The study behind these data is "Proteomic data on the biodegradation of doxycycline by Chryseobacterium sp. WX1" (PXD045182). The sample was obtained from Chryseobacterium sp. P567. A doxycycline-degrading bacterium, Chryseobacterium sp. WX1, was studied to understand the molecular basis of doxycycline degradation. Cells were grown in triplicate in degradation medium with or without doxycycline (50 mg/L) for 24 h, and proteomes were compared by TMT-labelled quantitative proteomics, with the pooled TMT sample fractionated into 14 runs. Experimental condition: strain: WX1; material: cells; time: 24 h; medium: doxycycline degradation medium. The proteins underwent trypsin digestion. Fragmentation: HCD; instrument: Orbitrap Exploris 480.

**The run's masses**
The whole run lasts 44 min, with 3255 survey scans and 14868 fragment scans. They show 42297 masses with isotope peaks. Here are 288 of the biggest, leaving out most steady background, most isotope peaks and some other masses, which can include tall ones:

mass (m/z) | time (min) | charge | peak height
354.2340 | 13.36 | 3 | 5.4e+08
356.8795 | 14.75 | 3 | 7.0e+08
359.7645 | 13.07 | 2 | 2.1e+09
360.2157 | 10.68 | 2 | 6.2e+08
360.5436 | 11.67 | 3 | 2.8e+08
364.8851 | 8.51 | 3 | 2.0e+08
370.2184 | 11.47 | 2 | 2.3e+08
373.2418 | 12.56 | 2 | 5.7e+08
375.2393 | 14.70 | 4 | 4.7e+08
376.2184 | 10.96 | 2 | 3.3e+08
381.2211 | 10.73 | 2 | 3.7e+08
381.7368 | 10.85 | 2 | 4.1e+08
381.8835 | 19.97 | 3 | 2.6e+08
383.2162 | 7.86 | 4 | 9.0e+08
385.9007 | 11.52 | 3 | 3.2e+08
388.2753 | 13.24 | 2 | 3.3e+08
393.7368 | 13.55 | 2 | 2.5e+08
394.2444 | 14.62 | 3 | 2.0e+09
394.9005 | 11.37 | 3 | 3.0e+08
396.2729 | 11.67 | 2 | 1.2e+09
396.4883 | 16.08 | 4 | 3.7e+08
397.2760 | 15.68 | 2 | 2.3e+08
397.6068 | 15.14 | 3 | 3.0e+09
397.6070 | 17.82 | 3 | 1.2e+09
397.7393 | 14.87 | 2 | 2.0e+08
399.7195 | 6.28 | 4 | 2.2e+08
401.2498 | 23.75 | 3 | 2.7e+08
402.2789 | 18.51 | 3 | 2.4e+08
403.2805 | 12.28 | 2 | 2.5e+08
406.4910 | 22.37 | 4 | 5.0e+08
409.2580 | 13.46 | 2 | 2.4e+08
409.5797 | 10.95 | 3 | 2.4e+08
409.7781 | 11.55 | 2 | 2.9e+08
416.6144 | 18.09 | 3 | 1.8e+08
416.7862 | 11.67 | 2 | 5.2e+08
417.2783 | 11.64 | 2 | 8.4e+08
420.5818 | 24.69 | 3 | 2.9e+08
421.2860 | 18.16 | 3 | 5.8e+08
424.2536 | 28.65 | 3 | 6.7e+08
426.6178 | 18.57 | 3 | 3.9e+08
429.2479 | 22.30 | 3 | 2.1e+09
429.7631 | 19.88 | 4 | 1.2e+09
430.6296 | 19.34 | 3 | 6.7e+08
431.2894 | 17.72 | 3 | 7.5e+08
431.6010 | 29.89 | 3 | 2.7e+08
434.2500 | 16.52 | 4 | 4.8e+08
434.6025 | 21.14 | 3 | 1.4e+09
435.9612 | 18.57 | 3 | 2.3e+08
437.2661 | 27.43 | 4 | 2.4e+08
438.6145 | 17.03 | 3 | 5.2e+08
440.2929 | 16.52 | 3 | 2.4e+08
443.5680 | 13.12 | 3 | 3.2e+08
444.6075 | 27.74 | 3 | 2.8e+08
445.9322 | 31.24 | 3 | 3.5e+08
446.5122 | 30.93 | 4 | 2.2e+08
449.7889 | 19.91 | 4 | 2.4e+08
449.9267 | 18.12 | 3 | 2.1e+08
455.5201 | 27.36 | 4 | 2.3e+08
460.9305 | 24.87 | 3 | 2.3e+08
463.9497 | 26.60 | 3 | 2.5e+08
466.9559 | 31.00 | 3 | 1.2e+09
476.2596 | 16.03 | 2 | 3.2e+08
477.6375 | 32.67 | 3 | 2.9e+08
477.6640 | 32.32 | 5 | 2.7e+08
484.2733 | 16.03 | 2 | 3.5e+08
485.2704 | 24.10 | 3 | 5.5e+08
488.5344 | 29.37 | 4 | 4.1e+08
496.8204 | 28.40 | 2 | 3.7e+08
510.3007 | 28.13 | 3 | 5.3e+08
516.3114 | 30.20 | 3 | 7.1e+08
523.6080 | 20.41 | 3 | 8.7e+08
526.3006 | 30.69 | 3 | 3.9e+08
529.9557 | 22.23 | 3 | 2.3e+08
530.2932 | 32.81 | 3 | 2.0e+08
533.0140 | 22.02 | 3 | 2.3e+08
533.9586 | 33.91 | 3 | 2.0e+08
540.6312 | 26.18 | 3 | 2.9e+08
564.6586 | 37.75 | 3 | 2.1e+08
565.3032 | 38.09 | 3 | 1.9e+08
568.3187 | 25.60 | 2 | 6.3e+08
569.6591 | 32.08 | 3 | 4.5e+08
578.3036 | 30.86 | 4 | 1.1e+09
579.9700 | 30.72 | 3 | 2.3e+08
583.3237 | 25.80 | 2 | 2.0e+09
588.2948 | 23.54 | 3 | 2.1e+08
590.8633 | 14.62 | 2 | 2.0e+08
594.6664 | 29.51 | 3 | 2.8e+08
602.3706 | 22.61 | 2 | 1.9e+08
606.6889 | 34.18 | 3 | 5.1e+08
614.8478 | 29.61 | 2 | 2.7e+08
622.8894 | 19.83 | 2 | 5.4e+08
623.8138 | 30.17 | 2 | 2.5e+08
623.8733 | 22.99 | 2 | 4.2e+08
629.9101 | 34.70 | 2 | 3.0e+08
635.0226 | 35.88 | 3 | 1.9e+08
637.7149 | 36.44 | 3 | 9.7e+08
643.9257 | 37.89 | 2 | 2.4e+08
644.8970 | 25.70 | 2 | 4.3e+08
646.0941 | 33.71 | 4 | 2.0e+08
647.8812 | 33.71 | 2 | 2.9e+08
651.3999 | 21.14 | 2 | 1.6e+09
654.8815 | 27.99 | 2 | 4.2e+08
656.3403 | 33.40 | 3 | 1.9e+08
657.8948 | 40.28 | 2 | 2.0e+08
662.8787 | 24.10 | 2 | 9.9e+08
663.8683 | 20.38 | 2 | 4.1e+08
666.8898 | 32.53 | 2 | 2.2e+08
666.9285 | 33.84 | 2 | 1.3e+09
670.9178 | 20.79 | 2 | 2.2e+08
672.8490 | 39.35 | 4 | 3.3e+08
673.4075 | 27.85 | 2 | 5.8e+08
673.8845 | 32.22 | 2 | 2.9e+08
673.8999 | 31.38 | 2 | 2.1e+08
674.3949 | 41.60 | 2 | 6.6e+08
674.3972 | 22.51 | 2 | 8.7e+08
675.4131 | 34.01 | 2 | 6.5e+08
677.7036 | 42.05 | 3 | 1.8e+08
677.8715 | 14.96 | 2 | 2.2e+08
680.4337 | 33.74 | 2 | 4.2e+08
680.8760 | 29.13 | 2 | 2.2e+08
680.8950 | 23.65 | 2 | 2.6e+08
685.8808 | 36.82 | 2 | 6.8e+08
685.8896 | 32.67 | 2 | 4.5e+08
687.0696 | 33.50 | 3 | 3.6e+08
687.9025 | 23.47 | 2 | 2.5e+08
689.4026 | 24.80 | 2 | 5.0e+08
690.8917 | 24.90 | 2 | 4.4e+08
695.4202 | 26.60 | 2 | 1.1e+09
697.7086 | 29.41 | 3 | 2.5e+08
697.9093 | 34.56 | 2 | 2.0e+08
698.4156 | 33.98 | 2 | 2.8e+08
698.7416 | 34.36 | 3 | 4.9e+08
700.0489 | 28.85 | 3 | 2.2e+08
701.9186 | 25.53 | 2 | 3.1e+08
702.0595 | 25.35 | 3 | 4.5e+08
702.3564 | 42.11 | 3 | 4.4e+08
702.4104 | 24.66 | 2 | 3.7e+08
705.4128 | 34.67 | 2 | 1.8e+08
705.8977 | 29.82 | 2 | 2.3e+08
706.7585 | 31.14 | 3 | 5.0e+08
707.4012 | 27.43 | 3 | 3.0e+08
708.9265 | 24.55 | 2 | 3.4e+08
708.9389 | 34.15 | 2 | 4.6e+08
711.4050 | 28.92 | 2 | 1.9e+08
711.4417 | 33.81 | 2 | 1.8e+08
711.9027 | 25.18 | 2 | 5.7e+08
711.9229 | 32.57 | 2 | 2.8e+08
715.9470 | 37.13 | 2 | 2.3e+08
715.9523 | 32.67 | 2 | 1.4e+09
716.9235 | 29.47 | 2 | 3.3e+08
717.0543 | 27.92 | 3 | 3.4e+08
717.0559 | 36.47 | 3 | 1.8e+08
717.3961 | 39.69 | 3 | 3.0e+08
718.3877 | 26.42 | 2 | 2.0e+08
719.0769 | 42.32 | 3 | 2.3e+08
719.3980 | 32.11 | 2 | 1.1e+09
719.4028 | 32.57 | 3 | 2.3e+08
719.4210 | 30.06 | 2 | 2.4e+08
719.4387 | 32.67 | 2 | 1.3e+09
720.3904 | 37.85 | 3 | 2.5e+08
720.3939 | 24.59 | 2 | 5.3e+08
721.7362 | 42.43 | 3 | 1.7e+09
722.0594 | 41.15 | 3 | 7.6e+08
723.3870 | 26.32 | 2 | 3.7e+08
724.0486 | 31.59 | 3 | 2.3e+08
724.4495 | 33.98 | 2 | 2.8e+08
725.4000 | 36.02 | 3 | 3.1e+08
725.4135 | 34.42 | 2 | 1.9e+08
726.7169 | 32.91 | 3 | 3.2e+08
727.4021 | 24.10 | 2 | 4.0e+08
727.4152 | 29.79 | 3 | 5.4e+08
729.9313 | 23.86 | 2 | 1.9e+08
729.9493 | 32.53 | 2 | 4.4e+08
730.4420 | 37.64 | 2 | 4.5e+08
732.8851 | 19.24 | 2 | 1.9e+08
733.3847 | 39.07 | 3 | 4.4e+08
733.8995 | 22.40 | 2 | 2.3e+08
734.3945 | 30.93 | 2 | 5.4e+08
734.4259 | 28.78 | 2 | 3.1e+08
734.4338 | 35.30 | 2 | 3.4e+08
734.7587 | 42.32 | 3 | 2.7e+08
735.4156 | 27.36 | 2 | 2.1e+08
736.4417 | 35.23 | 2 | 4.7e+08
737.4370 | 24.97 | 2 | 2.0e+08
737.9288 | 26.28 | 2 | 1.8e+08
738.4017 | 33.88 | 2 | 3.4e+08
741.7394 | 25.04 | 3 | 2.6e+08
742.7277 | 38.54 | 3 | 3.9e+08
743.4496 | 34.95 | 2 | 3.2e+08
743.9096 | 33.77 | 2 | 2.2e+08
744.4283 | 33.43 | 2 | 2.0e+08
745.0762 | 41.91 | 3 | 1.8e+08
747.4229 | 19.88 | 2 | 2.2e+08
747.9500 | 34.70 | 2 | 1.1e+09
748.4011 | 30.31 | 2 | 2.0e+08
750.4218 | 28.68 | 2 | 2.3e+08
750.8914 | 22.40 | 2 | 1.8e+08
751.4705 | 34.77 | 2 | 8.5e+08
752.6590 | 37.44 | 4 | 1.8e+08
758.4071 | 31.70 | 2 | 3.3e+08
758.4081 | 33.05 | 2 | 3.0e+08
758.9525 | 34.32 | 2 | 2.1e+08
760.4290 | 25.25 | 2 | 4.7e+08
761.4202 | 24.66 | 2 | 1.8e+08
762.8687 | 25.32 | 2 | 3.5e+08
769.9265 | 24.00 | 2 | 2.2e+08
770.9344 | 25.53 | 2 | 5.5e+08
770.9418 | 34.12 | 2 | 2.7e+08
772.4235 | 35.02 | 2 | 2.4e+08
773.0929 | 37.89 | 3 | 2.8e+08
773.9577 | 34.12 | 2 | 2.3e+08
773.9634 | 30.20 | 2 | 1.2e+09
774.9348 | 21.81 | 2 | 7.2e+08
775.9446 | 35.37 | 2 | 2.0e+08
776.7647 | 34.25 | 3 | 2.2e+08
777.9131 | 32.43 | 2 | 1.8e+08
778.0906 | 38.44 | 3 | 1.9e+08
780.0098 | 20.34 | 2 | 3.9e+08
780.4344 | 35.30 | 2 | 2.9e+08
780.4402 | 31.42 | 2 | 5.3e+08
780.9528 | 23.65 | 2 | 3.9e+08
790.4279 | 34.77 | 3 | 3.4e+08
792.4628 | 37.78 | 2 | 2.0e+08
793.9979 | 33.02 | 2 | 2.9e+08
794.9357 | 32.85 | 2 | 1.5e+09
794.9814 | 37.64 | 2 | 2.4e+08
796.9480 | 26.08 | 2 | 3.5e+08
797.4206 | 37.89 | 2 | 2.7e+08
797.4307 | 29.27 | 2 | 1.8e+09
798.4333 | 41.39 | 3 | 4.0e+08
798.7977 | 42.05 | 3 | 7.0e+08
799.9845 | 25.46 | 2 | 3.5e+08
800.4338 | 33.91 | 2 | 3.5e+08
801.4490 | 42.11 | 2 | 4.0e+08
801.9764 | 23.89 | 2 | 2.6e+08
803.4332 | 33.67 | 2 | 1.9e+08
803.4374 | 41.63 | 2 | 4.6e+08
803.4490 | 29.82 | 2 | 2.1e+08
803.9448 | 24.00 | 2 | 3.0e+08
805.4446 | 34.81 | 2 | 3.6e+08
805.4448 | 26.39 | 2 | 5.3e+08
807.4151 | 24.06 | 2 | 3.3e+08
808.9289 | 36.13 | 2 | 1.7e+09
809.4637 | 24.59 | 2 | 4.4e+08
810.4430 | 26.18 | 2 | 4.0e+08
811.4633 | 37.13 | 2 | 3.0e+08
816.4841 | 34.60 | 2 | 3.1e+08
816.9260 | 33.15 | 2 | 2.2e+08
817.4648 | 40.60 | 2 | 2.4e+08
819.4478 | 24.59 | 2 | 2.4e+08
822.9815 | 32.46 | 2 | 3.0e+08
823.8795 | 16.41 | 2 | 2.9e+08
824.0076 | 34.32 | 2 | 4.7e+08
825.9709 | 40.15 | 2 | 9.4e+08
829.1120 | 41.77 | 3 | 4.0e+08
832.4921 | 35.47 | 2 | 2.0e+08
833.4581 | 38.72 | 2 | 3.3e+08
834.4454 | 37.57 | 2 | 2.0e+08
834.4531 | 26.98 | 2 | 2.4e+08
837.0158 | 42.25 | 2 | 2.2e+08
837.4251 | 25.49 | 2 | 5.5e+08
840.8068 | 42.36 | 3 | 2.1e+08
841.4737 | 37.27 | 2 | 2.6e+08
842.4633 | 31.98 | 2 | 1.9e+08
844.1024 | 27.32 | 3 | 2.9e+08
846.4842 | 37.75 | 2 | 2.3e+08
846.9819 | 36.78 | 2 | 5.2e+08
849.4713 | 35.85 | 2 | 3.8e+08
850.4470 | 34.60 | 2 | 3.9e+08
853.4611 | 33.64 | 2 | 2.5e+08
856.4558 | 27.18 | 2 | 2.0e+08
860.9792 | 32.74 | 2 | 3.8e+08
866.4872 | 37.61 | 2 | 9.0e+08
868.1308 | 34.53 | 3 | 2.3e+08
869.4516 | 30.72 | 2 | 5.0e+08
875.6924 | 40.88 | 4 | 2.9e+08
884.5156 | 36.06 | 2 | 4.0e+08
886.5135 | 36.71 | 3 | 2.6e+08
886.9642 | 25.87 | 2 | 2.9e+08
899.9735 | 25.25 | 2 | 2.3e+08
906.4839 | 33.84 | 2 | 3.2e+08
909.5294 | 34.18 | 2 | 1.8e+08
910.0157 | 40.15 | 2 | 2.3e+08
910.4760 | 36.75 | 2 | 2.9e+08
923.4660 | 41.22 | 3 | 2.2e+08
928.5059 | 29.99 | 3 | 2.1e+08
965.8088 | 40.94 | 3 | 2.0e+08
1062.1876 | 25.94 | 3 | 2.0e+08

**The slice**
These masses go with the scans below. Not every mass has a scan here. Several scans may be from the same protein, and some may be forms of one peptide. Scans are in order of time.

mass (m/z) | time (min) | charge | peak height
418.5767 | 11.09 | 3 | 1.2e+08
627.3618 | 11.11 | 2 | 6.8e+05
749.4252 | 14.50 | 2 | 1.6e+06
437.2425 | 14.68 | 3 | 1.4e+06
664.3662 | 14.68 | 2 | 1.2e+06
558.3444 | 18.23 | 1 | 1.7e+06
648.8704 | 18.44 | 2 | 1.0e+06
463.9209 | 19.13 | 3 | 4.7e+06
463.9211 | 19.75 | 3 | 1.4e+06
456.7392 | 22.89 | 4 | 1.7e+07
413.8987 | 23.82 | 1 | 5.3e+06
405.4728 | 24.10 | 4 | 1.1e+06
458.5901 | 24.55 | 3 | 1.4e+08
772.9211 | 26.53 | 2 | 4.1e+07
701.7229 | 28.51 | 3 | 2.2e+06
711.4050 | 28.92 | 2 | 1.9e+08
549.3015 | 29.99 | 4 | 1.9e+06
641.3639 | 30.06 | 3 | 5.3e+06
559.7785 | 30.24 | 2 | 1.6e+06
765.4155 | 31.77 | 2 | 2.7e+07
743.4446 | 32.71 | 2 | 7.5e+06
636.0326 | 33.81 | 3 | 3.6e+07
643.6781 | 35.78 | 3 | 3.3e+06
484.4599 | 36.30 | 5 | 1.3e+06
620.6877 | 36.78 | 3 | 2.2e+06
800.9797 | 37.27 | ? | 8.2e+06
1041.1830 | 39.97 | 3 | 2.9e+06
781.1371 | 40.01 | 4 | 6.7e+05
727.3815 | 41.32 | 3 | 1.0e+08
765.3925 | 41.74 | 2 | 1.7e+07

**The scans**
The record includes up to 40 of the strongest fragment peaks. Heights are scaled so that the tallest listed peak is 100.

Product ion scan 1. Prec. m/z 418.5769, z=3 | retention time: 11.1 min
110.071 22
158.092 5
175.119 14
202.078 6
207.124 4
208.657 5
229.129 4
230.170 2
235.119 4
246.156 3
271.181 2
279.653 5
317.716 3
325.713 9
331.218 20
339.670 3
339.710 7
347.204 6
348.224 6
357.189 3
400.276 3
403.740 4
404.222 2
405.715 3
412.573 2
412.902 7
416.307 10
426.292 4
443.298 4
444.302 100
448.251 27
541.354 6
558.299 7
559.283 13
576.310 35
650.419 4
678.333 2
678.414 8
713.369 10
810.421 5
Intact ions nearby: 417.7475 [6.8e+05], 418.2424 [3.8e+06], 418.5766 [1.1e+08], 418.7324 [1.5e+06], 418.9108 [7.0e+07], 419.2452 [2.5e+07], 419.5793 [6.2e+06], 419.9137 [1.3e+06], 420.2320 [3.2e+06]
Annotation:
175.119  y1 +R
246.156  y2 +A
347.204  y3 +T
448.251  y4 +T
576.310  y5 +Q
713.369  y6 +H
357.189  y6++
810.421  y7 +P
405.715  y7++
331.218  b1 +(tmt)-T
444.302  b2 +I
541.354  b3 +P
678.414  b4 +H
339.710  b4++
403.740  b5++ +Q
158.092  y1-NH3
229.129  y2-NH3
558.299  y5-H2O
559.283  y5-NH3
279.653  y5-H2O++
426.292  b2-H2O
416.307  a2
650.419  a4
412.573  precursor-H2O+++
412.902  precursor-NH3+++
207.124  internal-PH-CO
235.119  internal-PH
110.071  imm. H
230.170  whole tag
Best candidate: (tmt)-TIPHQTTAR, 99%

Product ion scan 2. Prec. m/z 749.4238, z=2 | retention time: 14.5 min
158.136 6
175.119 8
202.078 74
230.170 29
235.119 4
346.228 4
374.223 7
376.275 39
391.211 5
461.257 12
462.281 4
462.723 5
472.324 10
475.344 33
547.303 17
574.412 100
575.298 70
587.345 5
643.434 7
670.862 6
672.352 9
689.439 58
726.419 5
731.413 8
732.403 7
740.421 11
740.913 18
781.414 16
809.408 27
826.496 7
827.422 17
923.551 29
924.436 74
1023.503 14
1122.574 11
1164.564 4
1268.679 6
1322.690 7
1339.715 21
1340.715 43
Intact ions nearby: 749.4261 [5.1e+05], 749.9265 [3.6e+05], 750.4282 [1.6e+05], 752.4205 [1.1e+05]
Annotation:
376.275  y1 +K(tmt)
475.344  y2 +V
574.412  y3 +V
689.439  y4 +N(deam)
826.496  y5 +H
923.551  y6 +P
462.281  y6++
374.223  b2 +(tmt)-GS
461.257  b3 +S
575.298  b4 +N
672.352  b5 +P
809.408  b6 +H
924.436  b7 +N(deam)
462.723  b7++
1023.503  b8 +V
1122.574  b9 +V
346.228  a2
547.303  a4
781.414  a6
740.421  precursor-H2O++
740.913  precursor-NH3++
235.119  internal-PH
230.170  whole tag
Best candidate: (tmt)-GSSNPHN(deam)VVK(tmt), 99%

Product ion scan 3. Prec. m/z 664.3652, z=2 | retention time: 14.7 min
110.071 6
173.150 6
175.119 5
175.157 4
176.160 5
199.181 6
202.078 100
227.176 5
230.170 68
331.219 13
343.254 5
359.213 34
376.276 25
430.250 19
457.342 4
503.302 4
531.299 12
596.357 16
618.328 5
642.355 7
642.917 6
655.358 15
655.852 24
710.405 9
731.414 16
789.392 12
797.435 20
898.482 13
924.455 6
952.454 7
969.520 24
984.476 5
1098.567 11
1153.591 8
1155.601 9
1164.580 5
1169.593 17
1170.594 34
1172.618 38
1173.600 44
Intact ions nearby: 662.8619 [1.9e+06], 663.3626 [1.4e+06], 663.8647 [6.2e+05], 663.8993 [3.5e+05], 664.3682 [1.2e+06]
Annotation:
376.276  y1 +K(tmt)
596.357  y3 +GY
710.405  y4 +N
797.435  y5 +S
898.482  y6 +T
969.520  y7 +A
359.213  b1 +(tmt)-E
430.250  b2 +A
531.299  b3 +T
618.328  b4 +S
789.392  b6 +NG
952.454  b7 +Y
331.219  a1
503.302  a3
655.358  precursor-H2O++
655.852  precursor-NH3++
230.170  whole tag
Best candidate: (tmt)-EATSNGYK(tmt), 99%

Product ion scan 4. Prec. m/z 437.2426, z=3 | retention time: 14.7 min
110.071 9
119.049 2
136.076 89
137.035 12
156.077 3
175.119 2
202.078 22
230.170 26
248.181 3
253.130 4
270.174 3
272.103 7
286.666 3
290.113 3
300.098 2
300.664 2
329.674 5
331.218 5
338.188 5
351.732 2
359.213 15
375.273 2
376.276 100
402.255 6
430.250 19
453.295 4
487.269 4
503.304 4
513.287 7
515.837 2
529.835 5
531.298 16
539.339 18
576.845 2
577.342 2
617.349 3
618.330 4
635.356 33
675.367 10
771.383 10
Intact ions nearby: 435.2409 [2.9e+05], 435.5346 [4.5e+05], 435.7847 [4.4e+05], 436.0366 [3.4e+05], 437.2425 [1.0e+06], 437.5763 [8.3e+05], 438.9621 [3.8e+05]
Compared with scan 3, the neutral mass is about 18.01 Da lighter. Shared peaks include that scan's b1, b2, b3 and y1. Moved by the same mass: scan 3's b6 to 771.383.
Annotation:
376.276  y1 +K(tmt)
539.339  y2 +Y
270.174  y2++
359.213  b1 +(tmt)-E
430.250  b2 +A
531.298  b3 +T
771.383  b6 +S(-h2o)NG
513.287  b3-H2O
331.218  a1
402.255  a2
503.304  a3
136.076  imm. Y
230.170  whole tag
Best candidate: (tmt)-EATS(-h2o)NGYK(tmt), 50% / something else, 50%

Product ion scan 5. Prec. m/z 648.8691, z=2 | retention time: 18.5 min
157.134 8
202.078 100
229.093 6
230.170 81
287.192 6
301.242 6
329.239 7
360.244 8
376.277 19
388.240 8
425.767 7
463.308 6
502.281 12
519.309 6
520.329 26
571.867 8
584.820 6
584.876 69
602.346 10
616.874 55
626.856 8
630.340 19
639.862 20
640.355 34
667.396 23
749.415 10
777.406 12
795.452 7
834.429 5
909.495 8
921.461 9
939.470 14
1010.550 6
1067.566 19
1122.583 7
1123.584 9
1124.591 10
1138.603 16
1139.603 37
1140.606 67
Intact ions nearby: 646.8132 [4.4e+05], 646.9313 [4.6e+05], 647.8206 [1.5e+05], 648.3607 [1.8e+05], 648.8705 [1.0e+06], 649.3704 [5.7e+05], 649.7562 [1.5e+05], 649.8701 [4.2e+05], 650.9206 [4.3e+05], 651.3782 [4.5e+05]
Annotation:
376.277  y1 +K(tmt)
463.308  y2 +S
520.329  y3 +G
667.396  y4 +F
795.452  y5 +Q
909.495  y6 +N
1010.550  y7 +T
287.192  b1 +(tmt)-G
388.240  b2 +T
502.281  b3 +N
630.340  b4 +Q
777.406  b5 +F
834.429  b6 +G
921.461  b7 +S
360.244  a2
602.346  a4
749.415  a5
639.862  precursor-H2O++
640.355  precursor-NH3++
230.170  whole tag
Best candidate: (tmt)-GTNQFGSK(tmt), 99%

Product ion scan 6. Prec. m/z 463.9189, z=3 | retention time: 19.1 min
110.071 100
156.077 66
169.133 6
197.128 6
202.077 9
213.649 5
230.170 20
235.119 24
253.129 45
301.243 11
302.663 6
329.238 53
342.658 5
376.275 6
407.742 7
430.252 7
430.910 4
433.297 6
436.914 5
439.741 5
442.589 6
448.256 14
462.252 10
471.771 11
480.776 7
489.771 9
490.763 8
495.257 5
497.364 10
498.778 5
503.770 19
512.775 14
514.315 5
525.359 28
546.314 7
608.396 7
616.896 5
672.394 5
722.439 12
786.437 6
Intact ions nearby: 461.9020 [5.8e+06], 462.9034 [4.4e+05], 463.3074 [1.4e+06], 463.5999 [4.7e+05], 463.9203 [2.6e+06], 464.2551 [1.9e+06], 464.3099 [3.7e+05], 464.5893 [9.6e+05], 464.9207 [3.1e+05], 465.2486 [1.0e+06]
Annotation:
156.077  y1 +H
253.129  y2 +P
302.663  y5++ +HTI
329.238  b1 +(tmt)-V
525.359  b3 +PV
672.394  b4 +M(ox)
786.437  b5 +N
462.252  b6++ +H
512.775  b7++ +T
235.119  y2-H2O
608.396  b4-CH4SO
722.439  b5-CH4SO
503.770  b7-H2O++
301.243  a1
497.364  a3
442.589  precursor-CH4SO+++
169.133  internal-PV-CO
197.128  internal-PV
110.071  imm. H
230.170  whole tag
Best candidate: (tmt)-VPVM(ox)NHTIPH, 90%

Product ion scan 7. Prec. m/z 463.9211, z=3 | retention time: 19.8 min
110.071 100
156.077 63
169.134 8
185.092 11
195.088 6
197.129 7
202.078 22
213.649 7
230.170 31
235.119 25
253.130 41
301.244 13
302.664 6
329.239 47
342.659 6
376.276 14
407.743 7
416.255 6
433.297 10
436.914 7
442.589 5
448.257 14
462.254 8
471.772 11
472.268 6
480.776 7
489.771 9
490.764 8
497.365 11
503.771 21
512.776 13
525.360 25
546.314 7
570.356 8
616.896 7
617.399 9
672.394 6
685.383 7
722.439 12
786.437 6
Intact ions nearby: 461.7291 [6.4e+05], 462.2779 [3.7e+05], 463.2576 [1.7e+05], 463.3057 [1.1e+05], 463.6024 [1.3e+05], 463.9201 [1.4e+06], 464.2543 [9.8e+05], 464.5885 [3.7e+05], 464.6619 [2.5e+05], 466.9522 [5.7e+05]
Same precursor as scan 6. Recurring here: that scan's b3, b4, b5, b6++, b7++, y1, y2 and y5++.
Annotation:
156.077  y1 +H
253.130  y2 +P
302.664  y5++ +HTI
329.239  b1 +(tmt)-V
525.360  b3 +PV
672.394  b4 +M(ox)
786.437  b5 +N
462.254  b6++ +H
512.776  b7++ +T
235.119  y2-H2O
722.439  b5-CH4SO
503.771  b7-H2O++
301.244  a1
497.365  a3
442.589  precursor-CH4SO+++
169.134  internal-PV-CO
197.129  internal-PV
110.071  imm. H
230.170  whole tag
Best candidate: (tmt)-VPVM(ox)NHTIPH, 99%

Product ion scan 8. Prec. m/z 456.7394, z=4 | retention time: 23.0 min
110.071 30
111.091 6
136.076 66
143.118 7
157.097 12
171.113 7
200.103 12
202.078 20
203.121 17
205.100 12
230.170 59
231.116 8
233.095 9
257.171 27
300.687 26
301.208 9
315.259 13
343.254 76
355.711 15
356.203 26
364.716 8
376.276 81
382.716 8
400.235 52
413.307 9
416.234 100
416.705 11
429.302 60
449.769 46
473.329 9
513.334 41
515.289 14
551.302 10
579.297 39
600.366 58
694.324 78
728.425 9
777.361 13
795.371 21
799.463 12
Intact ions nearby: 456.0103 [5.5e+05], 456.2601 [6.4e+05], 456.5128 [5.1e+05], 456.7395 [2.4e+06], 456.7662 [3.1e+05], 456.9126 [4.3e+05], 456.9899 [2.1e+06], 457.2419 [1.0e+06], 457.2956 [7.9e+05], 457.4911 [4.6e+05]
Annotation:
376.276  y1 +K(tmt)
513.334  y2 +H
257.171  y2++
600.366  y3 +S
300.687  y3++
728.425  y4 +Q
364.716  y4++
799.463  y5 +A
400.235  y5++
449.769  y6++ +V
515.289  y7++ +M
301.208  b1 +(tmt)-A
416.234  b2 +D
579.297  b3 +Y
694.324  b4 +D
795.371  b5 +T
355.711  y4-H2O++
356.203  y4-NH3++
777.361  b5-H2O
551.302  a3
143.118  internal-VA-CO
171.113  internal-VA
200.103  internal-AQ
203.121  internal-MV-CO
205.100  internal-TM-CO
231.116  internal-MV
233.095  internal-TM
110.071  imm. H
136.076  imm. Y
230.170  whole tag
Best candidate: (tmt)-ADYDTMVAQSHK(tmt), 99%

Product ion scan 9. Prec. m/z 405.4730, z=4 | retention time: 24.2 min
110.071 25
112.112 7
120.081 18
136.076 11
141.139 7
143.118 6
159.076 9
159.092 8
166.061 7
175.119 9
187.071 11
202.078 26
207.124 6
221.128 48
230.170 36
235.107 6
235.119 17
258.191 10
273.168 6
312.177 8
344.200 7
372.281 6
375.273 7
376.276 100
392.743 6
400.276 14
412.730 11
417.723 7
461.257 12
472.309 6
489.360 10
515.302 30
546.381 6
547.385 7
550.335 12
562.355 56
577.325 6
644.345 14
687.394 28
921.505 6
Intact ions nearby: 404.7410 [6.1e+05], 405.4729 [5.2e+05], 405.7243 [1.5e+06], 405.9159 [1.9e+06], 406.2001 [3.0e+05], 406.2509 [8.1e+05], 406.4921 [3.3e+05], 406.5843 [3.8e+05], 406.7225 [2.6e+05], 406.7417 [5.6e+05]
Annotation:
175.119  y1 +R
550.335  y4 +LVY
687.394  y5 +H
344.200  y5++
412.730  y6++ +H
921.505  y7 +P
461.257  y7++
110.071  imm. H
136.076  imm. Y
Best candidate: VGEELGIPHHLVYR, 90%

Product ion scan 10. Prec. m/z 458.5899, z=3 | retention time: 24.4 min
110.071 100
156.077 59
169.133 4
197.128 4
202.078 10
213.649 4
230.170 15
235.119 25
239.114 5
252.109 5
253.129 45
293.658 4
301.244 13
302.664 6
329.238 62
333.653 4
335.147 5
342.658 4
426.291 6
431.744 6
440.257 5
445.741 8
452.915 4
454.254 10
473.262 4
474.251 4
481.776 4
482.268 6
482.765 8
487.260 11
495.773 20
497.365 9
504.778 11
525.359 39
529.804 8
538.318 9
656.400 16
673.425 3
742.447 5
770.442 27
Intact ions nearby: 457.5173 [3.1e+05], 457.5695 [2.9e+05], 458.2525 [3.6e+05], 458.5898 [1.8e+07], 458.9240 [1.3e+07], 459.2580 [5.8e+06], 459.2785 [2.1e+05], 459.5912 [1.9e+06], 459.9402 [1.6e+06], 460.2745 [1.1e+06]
Against scan 6, this peptide measures about 15.99 Da lighter. Recurring here: scan 6's b1, b3, y1, y2 and y5++. Moved by the same mass, divided by the ion's charge: scan 6's b4 to 656.400, b5 to 770.442, b6++ to 454.254, b7++ to 504.778.
Annotation:
156.077  y1 +H
253.129  y2 +P
302.664  y5++ +HTI
329.238  b1 +(tmt)-V
426.291  b2 +P
525.359  b3 +V
656.400  b4 +M
770.442  b5 +N
454.254  b6++ +H
504.778  b7++ +T
235.119  y2-H2O
293.658  y5-H2O++
445.741  b6-NH3++
495.773  b7-H2O++
301.244  a1
497.365  a3
742.447  a5
452.915  precursor-NH3+++
169.133  internal-PV-CO
197.128  internal-PV
239.114  internal-HT
252.109  internal-NH
110.071  imm. H
230.170  whole tag
Best candidate: (tmt)-VPVMNHTIPH, 99%

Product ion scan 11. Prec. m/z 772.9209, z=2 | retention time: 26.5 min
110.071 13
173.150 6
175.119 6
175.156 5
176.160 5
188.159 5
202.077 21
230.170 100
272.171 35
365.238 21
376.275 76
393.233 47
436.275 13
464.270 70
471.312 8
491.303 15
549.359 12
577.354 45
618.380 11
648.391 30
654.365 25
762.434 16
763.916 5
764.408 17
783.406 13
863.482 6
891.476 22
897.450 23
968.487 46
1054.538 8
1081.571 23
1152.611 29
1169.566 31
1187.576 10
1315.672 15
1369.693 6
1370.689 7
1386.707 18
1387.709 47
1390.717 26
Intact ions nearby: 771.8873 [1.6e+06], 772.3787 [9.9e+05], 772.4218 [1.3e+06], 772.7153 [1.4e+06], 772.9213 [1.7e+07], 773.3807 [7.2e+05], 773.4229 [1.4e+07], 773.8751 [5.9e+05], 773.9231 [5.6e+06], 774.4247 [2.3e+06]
Annotation:
376.275  y1 +K(tmt)
491.303  y2 +D
654.365  y3 +Y
783.406  y4 +E
897.450  y5 +N
968.487  y6 +A
1081.571  y7 +I
1152.611  y8 +A
393.233  b1 +(tmt)-Y
464.270  b2 +A
577.354  b3 +I
648.391  b4 +A
762.434  b5 +N
891.476  b6 +E
1054.538  b7 +Y
1169.566  b8 +D
365.238  a1
436.275  a2
549.359  a3
863.482  a6
763.916  precursor-H2O++
764.408  precursor-NH3++
230.170  whole tag
Best candidate: (tmt)-YAIANEYDK(tmt), 99%

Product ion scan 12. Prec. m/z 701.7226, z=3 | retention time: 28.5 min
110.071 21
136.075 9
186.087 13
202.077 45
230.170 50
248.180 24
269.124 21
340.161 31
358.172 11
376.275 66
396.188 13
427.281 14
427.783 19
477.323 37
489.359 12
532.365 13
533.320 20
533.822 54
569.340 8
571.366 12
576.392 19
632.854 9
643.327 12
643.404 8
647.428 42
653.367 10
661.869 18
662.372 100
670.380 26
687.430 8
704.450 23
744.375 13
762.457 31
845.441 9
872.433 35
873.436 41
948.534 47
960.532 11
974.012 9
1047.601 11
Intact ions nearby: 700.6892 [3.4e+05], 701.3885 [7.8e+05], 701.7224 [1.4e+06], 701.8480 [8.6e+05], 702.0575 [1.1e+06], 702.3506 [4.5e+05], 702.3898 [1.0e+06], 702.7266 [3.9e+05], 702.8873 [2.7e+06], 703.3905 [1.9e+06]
Annotation:
376.275  y1 +K(tmt)
477.323  y2 +T
576.392  y3 +V
704.450  y4 +Q
643.327  b3 +(tmt)-YSY
744.375  b4 +T
872.433  b5 +Q
136.075  imm. Y
230.170  whole tag
873.436  b5 13C
Best candidate: (tmt)-YSYTQPSQTIQVTK(tmt) as its M+1 isotope, 99%

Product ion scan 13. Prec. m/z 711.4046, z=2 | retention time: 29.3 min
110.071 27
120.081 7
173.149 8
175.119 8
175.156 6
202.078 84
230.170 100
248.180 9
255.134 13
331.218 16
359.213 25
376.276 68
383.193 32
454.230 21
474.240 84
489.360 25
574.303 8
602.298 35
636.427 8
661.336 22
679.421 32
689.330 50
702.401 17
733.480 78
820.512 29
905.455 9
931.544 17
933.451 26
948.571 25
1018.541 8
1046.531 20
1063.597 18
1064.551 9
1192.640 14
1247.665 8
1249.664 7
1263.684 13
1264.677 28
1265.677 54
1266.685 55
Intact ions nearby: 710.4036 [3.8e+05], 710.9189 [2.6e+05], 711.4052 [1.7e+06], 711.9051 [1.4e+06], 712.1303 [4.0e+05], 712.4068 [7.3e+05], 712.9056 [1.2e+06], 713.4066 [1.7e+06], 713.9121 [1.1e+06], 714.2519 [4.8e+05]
Annotation:
376.276  y1 +K(tmt)
489.360  y2 +L
636.427  y3 +F
733.480  y4 +P
820.512  y5 +S
948.571  y6 +Q
1063.597  y7 +D
359.213  b1 +(tmt)-E
474.240  b2 +D
602.298  b3 +Q
689.330  b4 +S
933.451  b6 +PF
1046.531  b7 +L
931.544  y6-NH3
331.218  a1
574.303  a3
661.336  a4
905.455  a6
1018.541  a7
702.401  precursor-H2O++
120.081  imm. F
230.170  whole tag
Best candidate: (tmt)-EDQSPFLK(tmt), 99%

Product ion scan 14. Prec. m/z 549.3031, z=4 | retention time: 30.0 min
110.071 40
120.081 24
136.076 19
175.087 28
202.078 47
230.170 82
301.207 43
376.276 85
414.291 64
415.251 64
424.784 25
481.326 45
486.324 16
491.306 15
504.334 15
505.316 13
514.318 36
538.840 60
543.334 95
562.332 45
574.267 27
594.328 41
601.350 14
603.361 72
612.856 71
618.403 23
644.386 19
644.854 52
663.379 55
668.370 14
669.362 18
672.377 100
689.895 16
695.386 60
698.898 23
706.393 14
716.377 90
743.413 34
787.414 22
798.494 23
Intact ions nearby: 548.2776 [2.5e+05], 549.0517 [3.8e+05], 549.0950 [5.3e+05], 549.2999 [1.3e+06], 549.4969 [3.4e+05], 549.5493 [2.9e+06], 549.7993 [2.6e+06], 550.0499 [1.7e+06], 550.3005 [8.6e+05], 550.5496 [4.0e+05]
Annotation:
376.276  y1 +K(tmt)
491.306  y2 +D
424.784  y3++ +K(tmt)
481.326  y4++ +I
538.840  y5++ +D
603.361  y6++ +E
301.207  b1 +(tmt)-A
415.251  b2 +N
514.318  b3 +V
601.350  b4 +S
716.377  b5 +D
787.414  b6 +A
695.386  y7-H2O++
486.324  a3
230.170  whole tag
Best candidate: (tmt)-ANVSDAW(ox)EDIK(tmt)DK(tmt), 90%

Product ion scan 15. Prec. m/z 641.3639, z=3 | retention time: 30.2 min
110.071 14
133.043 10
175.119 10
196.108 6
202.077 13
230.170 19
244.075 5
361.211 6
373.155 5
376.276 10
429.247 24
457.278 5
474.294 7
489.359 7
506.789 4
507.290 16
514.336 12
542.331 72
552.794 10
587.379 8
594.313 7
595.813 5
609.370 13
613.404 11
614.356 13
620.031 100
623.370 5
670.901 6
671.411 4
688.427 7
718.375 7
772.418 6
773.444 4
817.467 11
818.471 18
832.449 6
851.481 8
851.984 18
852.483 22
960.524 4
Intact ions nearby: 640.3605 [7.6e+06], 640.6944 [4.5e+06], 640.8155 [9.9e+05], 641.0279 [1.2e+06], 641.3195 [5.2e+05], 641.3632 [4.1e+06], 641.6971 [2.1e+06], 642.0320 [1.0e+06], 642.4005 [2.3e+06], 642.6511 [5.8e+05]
Annotation:
175.119  y1 +R
832.449  y7
773.444  y11++
614.356  y5-NH3
960.524  b4-NH3
620.031  precursor-CH4SO+++
230.170  whole tag
Best candidate: (tmt)-M(ox)K(tmt)NELSNLITER, 90%

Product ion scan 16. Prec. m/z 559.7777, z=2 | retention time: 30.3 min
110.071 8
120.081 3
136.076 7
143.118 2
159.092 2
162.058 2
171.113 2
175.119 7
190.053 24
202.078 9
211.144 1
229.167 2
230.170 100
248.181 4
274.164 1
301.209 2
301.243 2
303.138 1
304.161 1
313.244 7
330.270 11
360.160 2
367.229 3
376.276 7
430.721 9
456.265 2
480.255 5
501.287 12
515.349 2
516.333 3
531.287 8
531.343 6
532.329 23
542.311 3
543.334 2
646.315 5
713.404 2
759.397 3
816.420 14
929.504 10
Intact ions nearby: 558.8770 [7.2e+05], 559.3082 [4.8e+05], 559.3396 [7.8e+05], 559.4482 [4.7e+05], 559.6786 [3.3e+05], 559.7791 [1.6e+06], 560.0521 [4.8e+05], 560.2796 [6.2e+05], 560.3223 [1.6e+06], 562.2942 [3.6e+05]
Annotation:
175.119  y1 +R
304.161  y2 +E
531.287  y4 +NI
646.315  y5 +D
759.397  y6 +L
816.420  y7 +G
929.504  y8 +L
190.053  b1 +(ac)-M(ox)
303.138  b2 +L
360.160  b3 +G
162.058  a1
Best candidate: (ac)-M(ox)LGLDNIER, 99%

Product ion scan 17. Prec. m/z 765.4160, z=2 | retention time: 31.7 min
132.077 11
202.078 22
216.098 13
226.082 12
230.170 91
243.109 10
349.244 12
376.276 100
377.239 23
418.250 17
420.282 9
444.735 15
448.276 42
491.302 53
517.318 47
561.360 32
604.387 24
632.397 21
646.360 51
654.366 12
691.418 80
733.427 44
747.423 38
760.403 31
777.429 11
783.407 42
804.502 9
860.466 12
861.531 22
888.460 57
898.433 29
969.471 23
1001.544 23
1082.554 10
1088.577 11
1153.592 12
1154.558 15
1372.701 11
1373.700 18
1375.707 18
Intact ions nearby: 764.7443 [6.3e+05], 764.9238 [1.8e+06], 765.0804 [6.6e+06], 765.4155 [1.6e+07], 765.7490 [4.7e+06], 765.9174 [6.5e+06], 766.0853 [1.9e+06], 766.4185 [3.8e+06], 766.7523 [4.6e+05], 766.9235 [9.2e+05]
Annotation:
376.276  y1 +K(tmt)
491.302  y2 +D
654.366  y3 +Y
783.407  y4 +E
898.433  y5 +N(deam)
969.471  y6 +A
1082.554  y7 +I
1153.592  y8 +A
377.239  b1 +(tmt)-F
448.276  b2 +A
561.360  b3 +I
632.397  b4 +A
747.423  b5 +N(deam)
1154.558  b8 +EYD
349.244  a1
420.282  a2
230.170  whole tag
Best candidate: (tmt)-FAIAN(deam)EYDK(tmt), 99%

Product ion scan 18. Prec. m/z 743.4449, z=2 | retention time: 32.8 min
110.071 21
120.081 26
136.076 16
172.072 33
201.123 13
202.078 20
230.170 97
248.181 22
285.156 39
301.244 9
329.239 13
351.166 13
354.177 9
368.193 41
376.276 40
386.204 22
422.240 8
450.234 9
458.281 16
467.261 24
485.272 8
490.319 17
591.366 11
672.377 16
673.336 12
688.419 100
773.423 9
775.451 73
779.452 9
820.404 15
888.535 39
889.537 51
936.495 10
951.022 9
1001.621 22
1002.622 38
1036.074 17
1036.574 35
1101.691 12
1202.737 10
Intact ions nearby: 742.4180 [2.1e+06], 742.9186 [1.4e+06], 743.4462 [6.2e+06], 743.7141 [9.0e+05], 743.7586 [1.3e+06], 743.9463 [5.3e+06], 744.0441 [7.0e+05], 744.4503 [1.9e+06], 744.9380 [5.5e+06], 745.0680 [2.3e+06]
Annotation:
376.276  y1 +K(tmt)
490.319  y2 +N
591.366  y3 +T
688.419  y4 +P
775.451  y5 +S
888.535  y6 +L
1001.621  y7 +I
172.072  b2 +NG
285.156  b3 +L
386.204  b4 +T
485.272  b5 +V
368.193  b4-H2O
467.261  b5-H2O
201.123  internal-TV
230.170  whole tag
Best candidate: NGLTVILSPTNK(tmt), 99%

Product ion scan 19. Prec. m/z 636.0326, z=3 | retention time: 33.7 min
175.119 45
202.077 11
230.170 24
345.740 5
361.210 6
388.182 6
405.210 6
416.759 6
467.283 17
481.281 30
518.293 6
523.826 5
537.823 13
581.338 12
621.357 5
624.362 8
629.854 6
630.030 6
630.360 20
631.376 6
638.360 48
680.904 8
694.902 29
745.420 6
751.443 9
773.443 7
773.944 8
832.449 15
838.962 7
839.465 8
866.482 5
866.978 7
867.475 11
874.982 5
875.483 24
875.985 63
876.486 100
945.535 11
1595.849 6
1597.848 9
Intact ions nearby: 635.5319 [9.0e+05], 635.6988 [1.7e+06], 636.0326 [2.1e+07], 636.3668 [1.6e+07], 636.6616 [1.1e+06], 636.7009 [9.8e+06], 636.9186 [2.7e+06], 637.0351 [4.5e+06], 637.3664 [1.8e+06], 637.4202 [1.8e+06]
Relative to scan 15, the neutral mass is about 15.99 Da lighter. Shared peaks include that scan's y1, y7 and y11++.
Annotation:
175.119  y1 +R
405.210  y3 +TE
518.293  y4 +I
631.376  y5 +L
745.420  y6 +N
832.449  y7 +S
945.535  y8 +L
773.443  y11++ +K(tmt)NE
361.210  b1 +(tmt)-M
416.759  b3++ +K(tmt)N
481.281  b4++ +E
537.823  b5++ +L
581.338  b6++ +S
638.360  b7++ +N
694.902  b8++ +L
751.443  b9++ +I
866.482  b11++ +TE
388.182  y3-NH3
630.030  precursor-H2O+++
630.360  precursor-NH3+++
230.170  whole tag
773.944  y11++ 13C
866.978  b11++ 13C
867.475  b11++ 13C2
Best candidate: (tmt)-MK(tmt)NELSNLITER, 99%

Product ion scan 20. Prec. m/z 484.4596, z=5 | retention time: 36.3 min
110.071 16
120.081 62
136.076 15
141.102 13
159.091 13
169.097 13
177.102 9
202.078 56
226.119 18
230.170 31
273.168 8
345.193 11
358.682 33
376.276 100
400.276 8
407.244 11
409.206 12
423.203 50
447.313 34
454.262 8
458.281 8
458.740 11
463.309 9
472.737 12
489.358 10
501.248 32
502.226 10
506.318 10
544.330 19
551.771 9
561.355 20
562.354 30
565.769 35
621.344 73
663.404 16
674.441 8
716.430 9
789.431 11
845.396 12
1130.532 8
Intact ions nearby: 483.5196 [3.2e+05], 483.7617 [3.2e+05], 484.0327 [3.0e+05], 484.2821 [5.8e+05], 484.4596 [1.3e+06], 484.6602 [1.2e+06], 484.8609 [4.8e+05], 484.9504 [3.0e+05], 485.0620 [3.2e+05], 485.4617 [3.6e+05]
Annotation:
376.276  y1 +K(tmt)
447.313  y2 +A
561.355  y3 +N
674.441  y4 +L
454.262  b2 +(tmt)-SH
358.682  b4++ +FD
845.396  b5 +E
423.203  b5++
472.737  b6++ +V
501.248  b7++ +G
1130.532  b8 +E
565.769  b8++
544.330  y3-NH3
141.102  internal-PA-CO
169.097  internal-PA
226.119  internal-PAG
502.226  internal-PAGFE
110.071  imm. H
120.081  imm. F
230.170  whole tag
Best candidate: (tmt)-SHFDEVGELPAGFELNAK(tmt), 99%

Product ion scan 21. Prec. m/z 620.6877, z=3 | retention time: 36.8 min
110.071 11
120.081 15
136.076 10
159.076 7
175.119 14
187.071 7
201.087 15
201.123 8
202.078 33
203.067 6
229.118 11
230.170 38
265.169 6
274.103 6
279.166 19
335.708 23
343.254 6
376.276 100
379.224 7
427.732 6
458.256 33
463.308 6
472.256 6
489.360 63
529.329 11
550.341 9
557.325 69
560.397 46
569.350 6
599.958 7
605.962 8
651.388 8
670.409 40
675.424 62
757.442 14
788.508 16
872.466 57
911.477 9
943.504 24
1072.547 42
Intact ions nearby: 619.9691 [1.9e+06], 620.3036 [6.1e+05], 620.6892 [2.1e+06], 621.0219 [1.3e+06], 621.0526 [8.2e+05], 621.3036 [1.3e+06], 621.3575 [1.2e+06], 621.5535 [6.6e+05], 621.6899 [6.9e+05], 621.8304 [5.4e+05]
Annotation:
376.276  y1 +K(tmt)
489.360  y2 +L
560.397  y3 +A
675.424  y4 +D
788.508  y5 +L
458.256  b2 +(tmt)-NN
557.325  b3 +V
670.409  b4 +L
757.442  b5 +S
872.466  b6 +D
943.504  b7 +A
1072.547  b8 +E
529.329  a3
159.076  internal-DA-CO
187.071  internal-DA
201.087  internal-AE
201.123  internal-LS
203.067  internal-SD
229.118  internal-LD
274.103  internal-SDA
230.170  whole tag
Best candidate: (tmt)-NNVLSDAELDALK(tmt), 99%

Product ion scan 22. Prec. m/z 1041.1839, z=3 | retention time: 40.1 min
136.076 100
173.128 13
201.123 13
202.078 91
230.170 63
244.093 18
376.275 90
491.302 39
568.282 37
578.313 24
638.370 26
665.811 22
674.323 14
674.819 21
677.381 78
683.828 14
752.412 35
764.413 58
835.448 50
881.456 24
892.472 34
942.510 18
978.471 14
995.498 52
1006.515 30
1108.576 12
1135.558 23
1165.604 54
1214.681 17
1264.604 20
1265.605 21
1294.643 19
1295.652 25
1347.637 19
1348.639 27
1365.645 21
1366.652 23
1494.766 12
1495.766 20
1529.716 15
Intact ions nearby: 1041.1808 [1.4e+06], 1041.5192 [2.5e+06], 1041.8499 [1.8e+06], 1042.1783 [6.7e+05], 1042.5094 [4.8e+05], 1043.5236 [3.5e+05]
Annotation:
376.275  y1 +K(tmt)
491.302  y2 +D
638.370  y3 +F
752.412  y4 +N
881.456  y5 +E
995.498  y6 +N
1108.576  y7 +L
1165.604  y8 +G
1294.643  y9 +E
1494.766  y11 +SL
578.313  b3 +(tmt)-SFN
677.381  b4 +V
764.413  b5 +S
835.448  b6 +A
892.472  b7 +G
1006.515  b8 +N
1135.558  b9 +E
1264.604  b10 +E
1365.645  b11 +T
978.471  y6-NH3
1347.637  b11-H2O
173.128  internal-SL-CO
201.123  internal-SL
244.093  internal-NE
136.076  imm. Y
230.170  whole tag
1265.605  b10 13C
1295.652  y9 13C
1348.639  b11-H2O 13C
1366.652  b11 13C
1495.766  y11 13C
Best candidate: (tmt)-SFNVSAGNEETYVSLEGLNENFDK(tmt), 99%

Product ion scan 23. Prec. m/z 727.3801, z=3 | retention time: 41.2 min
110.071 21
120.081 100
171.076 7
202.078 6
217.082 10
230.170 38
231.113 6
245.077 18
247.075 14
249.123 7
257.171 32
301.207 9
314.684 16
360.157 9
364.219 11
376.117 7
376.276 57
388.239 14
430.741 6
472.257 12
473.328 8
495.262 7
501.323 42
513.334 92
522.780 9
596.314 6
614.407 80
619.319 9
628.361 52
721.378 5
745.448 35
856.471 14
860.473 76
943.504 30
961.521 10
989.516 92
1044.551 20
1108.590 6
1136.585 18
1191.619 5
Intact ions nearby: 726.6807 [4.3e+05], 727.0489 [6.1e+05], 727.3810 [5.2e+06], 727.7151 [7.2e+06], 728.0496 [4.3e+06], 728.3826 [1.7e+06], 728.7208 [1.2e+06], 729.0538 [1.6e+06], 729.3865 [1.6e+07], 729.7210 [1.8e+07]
Annotation:
376.276  y1 +K(tmt)
513.334  y2 +H
257.171  y2++
628.361  y3 +D
314.684  y3++
856.471  y5 +DI
943.504  y6 +S
472.257  y6++
1044.551  y7 +T
522.780  y7++
1191.619  y8 +F
596.314  y8++
301.207  b1 +(tmt)-A
388.239  b2 +S
501.323  b3 +I
614.407  b4 +L
745.448  b5 +M
860.473  b6 +D
989.516  b7 +E
1136.585  b8 +F
473.328  a3
961.521  a7
1108.590  a8
721.378  precursor-H2O+++
217.082  internal-DE-CO
231.113  internal-FT-H2O
245.077  internal-DE
247.075  internal-MD
249.123  internal-FT
360.157  internal-LMD
376.117  internal-MDE
110.071  imm. H
120.081  imm. F
230.170  whole tag
Best candidate: (tmt)-ASILMDEFTSDIDHK(tmt), 99%

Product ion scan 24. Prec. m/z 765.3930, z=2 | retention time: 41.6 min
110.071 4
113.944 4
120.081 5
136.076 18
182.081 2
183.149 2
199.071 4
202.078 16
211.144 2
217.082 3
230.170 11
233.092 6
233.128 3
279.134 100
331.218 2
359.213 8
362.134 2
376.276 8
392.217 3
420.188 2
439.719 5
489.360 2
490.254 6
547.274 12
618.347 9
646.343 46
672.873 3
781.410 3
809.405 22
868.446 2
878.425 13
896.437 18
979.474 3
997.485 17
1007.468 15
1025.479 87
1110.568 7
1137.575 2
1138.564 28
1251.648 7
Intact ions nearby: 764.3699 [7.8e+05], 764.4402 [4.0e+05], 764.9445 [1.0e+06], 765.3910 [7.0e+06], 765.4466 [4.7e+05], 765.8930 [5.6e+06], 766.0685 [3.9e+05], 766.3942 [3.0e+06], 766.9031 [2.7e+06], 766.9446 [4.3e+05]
Annotation:
182.081  y1 +Y
279.134  y2 +P
392.217  y3 +L
359.213  b1 +(tmt)-E
490.254  b2 +M
547.274  b3 +G
646.343  b4 +V
809.405  b5 +Y
896.437  b6 +S
1025.479  b7 +E
1138.564  b8 +I
1251.648  b9 +L
878.425  b6-H2O
1007.468  b7-H2O
331.218  a1
618.347  a4
781.410  a5
868.446  a6
997.485  a7
1110.568  a8
183.149  internal-LP-CO
199.071  internal-SE-H2O
211.144  internal-LP
217.082  internal-SE
136.076  imm. Y
230.170  whole tag
Best candidate: (tmt)-EMGVYSEILPY, 99%

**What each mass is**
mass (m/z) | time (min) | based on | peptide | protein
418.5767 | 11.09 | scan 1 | (tmt)-TIPHQTTAR | rpsE
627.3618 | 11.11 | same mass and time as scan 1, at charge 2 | (tmt)-TIPHQTTAR | rpsE
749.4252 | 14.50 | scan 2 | (tmt)-GSSNPHN(deam)VVK(tmt) | rpsE
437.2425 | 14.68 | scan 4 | (tmt)-EATS(-h2o)NGYK(tmt) (uncertain) | a variant or close relative of Insulinase family protein (A0A411DTD9), if the peptide is right
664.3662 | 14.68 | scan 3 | (tmt)-EATSNGYK(tmt) | a variant or close relative of Insulinase family protein (A0A411DTD9)
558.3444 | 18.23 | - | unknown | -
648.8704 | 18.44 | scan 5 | (tmt)-GTNQFGSK(tmt) | Insulinase family protein (A0A411DTD9)
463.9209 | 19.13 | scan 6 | (tmt)-VPVM(ox)NHTIPH | rpsE
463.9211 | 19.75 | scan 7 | (tmt)-VPVM(ox)NHTIPH | rpsE
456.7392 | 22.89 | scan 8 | (tmt)-ADYDTMVAQSHK(tmt) | PA2169 family four-helix-bundle protein (A0A411DMF9)
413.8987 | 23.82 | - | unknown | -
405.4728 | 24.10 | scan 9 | VGEELGIPHHLVYR | guaA
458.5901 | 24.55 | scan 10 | (tmt)-VPVMNHTIPH | rpsE
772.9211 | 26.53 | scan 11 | (tmt)-YAIANEYDK(tmt) | a variant or close relative of Insulinase family protein (A0A411DTD9)
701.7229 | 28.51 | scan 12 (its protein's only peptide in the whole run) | (tmt)-YSYTQPSQTIQVTK(tmt) as its M+1 isotope | Carboxypeptidase regulatory-like domain-containing protein (A0A411DTY6) (rests on one peptide)
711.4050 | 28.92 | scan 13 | (tmt)-EDQSPFLK(tmt) | Insulinase family protein (A0A411DTD9)
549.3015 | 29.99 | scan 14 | (tmt)-ANVSDAW(ox)EDIK(tmt)DK(tmt) | YtxH domain-containing protein (A0A411DTF5)
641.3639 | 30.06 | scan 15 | (tmt)-M(ox)K(tmt)NELSNLITER | PA2169 family four-helix-bundle protein (A0A411DMF9)
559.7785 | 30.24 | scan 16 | (ac)-M(ox)LGLDNIER | rpsE
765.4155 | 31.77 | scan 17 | (tmt)-FAIAN(deam)EYDK(tmt) | Insulinase family protein (A0A411DTD9)
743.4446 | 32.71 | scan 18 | NGLTVILSPTNK(tmt) | Insulinase family protein (A0A411DTD9)
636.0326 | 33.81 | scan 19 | (tmt)-MK(tmt)NELSNLITER | PA2169 family four-helix-bundle protein (A0A411DMF9)
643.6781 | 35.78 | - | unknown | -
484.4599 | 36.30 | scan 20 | (tmt)-SHFDEVGELPAGFELNAK(tmt) | guaA
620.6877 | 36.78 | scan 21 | (tmt)-NNVLSDAELDALK(tmt) | Insulinase family protein (A0A411DTD9)
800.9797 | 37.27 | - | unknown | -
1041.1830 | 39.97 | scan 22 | (tmt)-SFNVSAGNEETYVSLEGLNENFDK(tmt) | Insulinase family protein (A0A411DTD9)
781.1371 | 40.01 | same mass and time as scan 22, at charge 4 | (tmt)-SFNVSAGNEETYVSLEGLNENFDK(tmt) | Insulinase family protein (A0A411DTD9)
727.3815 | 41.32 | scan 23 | (tmt)-ASILMDEFTSDIDHK(tmt) | Insulinase family protein (A0A411DTD9)
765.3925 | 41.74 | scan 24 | (tmt)-EMGVYSEILPY | guaA

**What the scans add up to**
- Scans 1, 2, 6, 7, 10 and 16: 4 peptides of Small ribosomal subunit protein uS5 (rpsE, A0A1Z3W7G6, Chryseobacterium indologenes). These scans cover residues 1-9, 80-94 and 135-144 of its 173 residues.
- Scans 3, 5, 11, 13, 17, 18, 21, 22 and 23: 9 peptides of Insulinase family protein (EU348_21315, A0A411DTD9, Chryseobacterium indologenes) or of its close relatives. Scan 4 may belong here too.
- Scans 8, 15 and 19: 2 peptides of PA2169 family four-helix-bundle protein (EU348_09860, A0A411DMF9, Chryseobacterium indologenes). These scans cover residues 40-63 of its 150 residues.
- Scans 9, 20 and 24: 3 peptides of GMP synthase [glutamine-hydrolyzing] (guaA, A0A411DM04, Chryseobacterium indologenes). These scans cover residues 24-34, 129-146 and 371-384 of its 509 residues.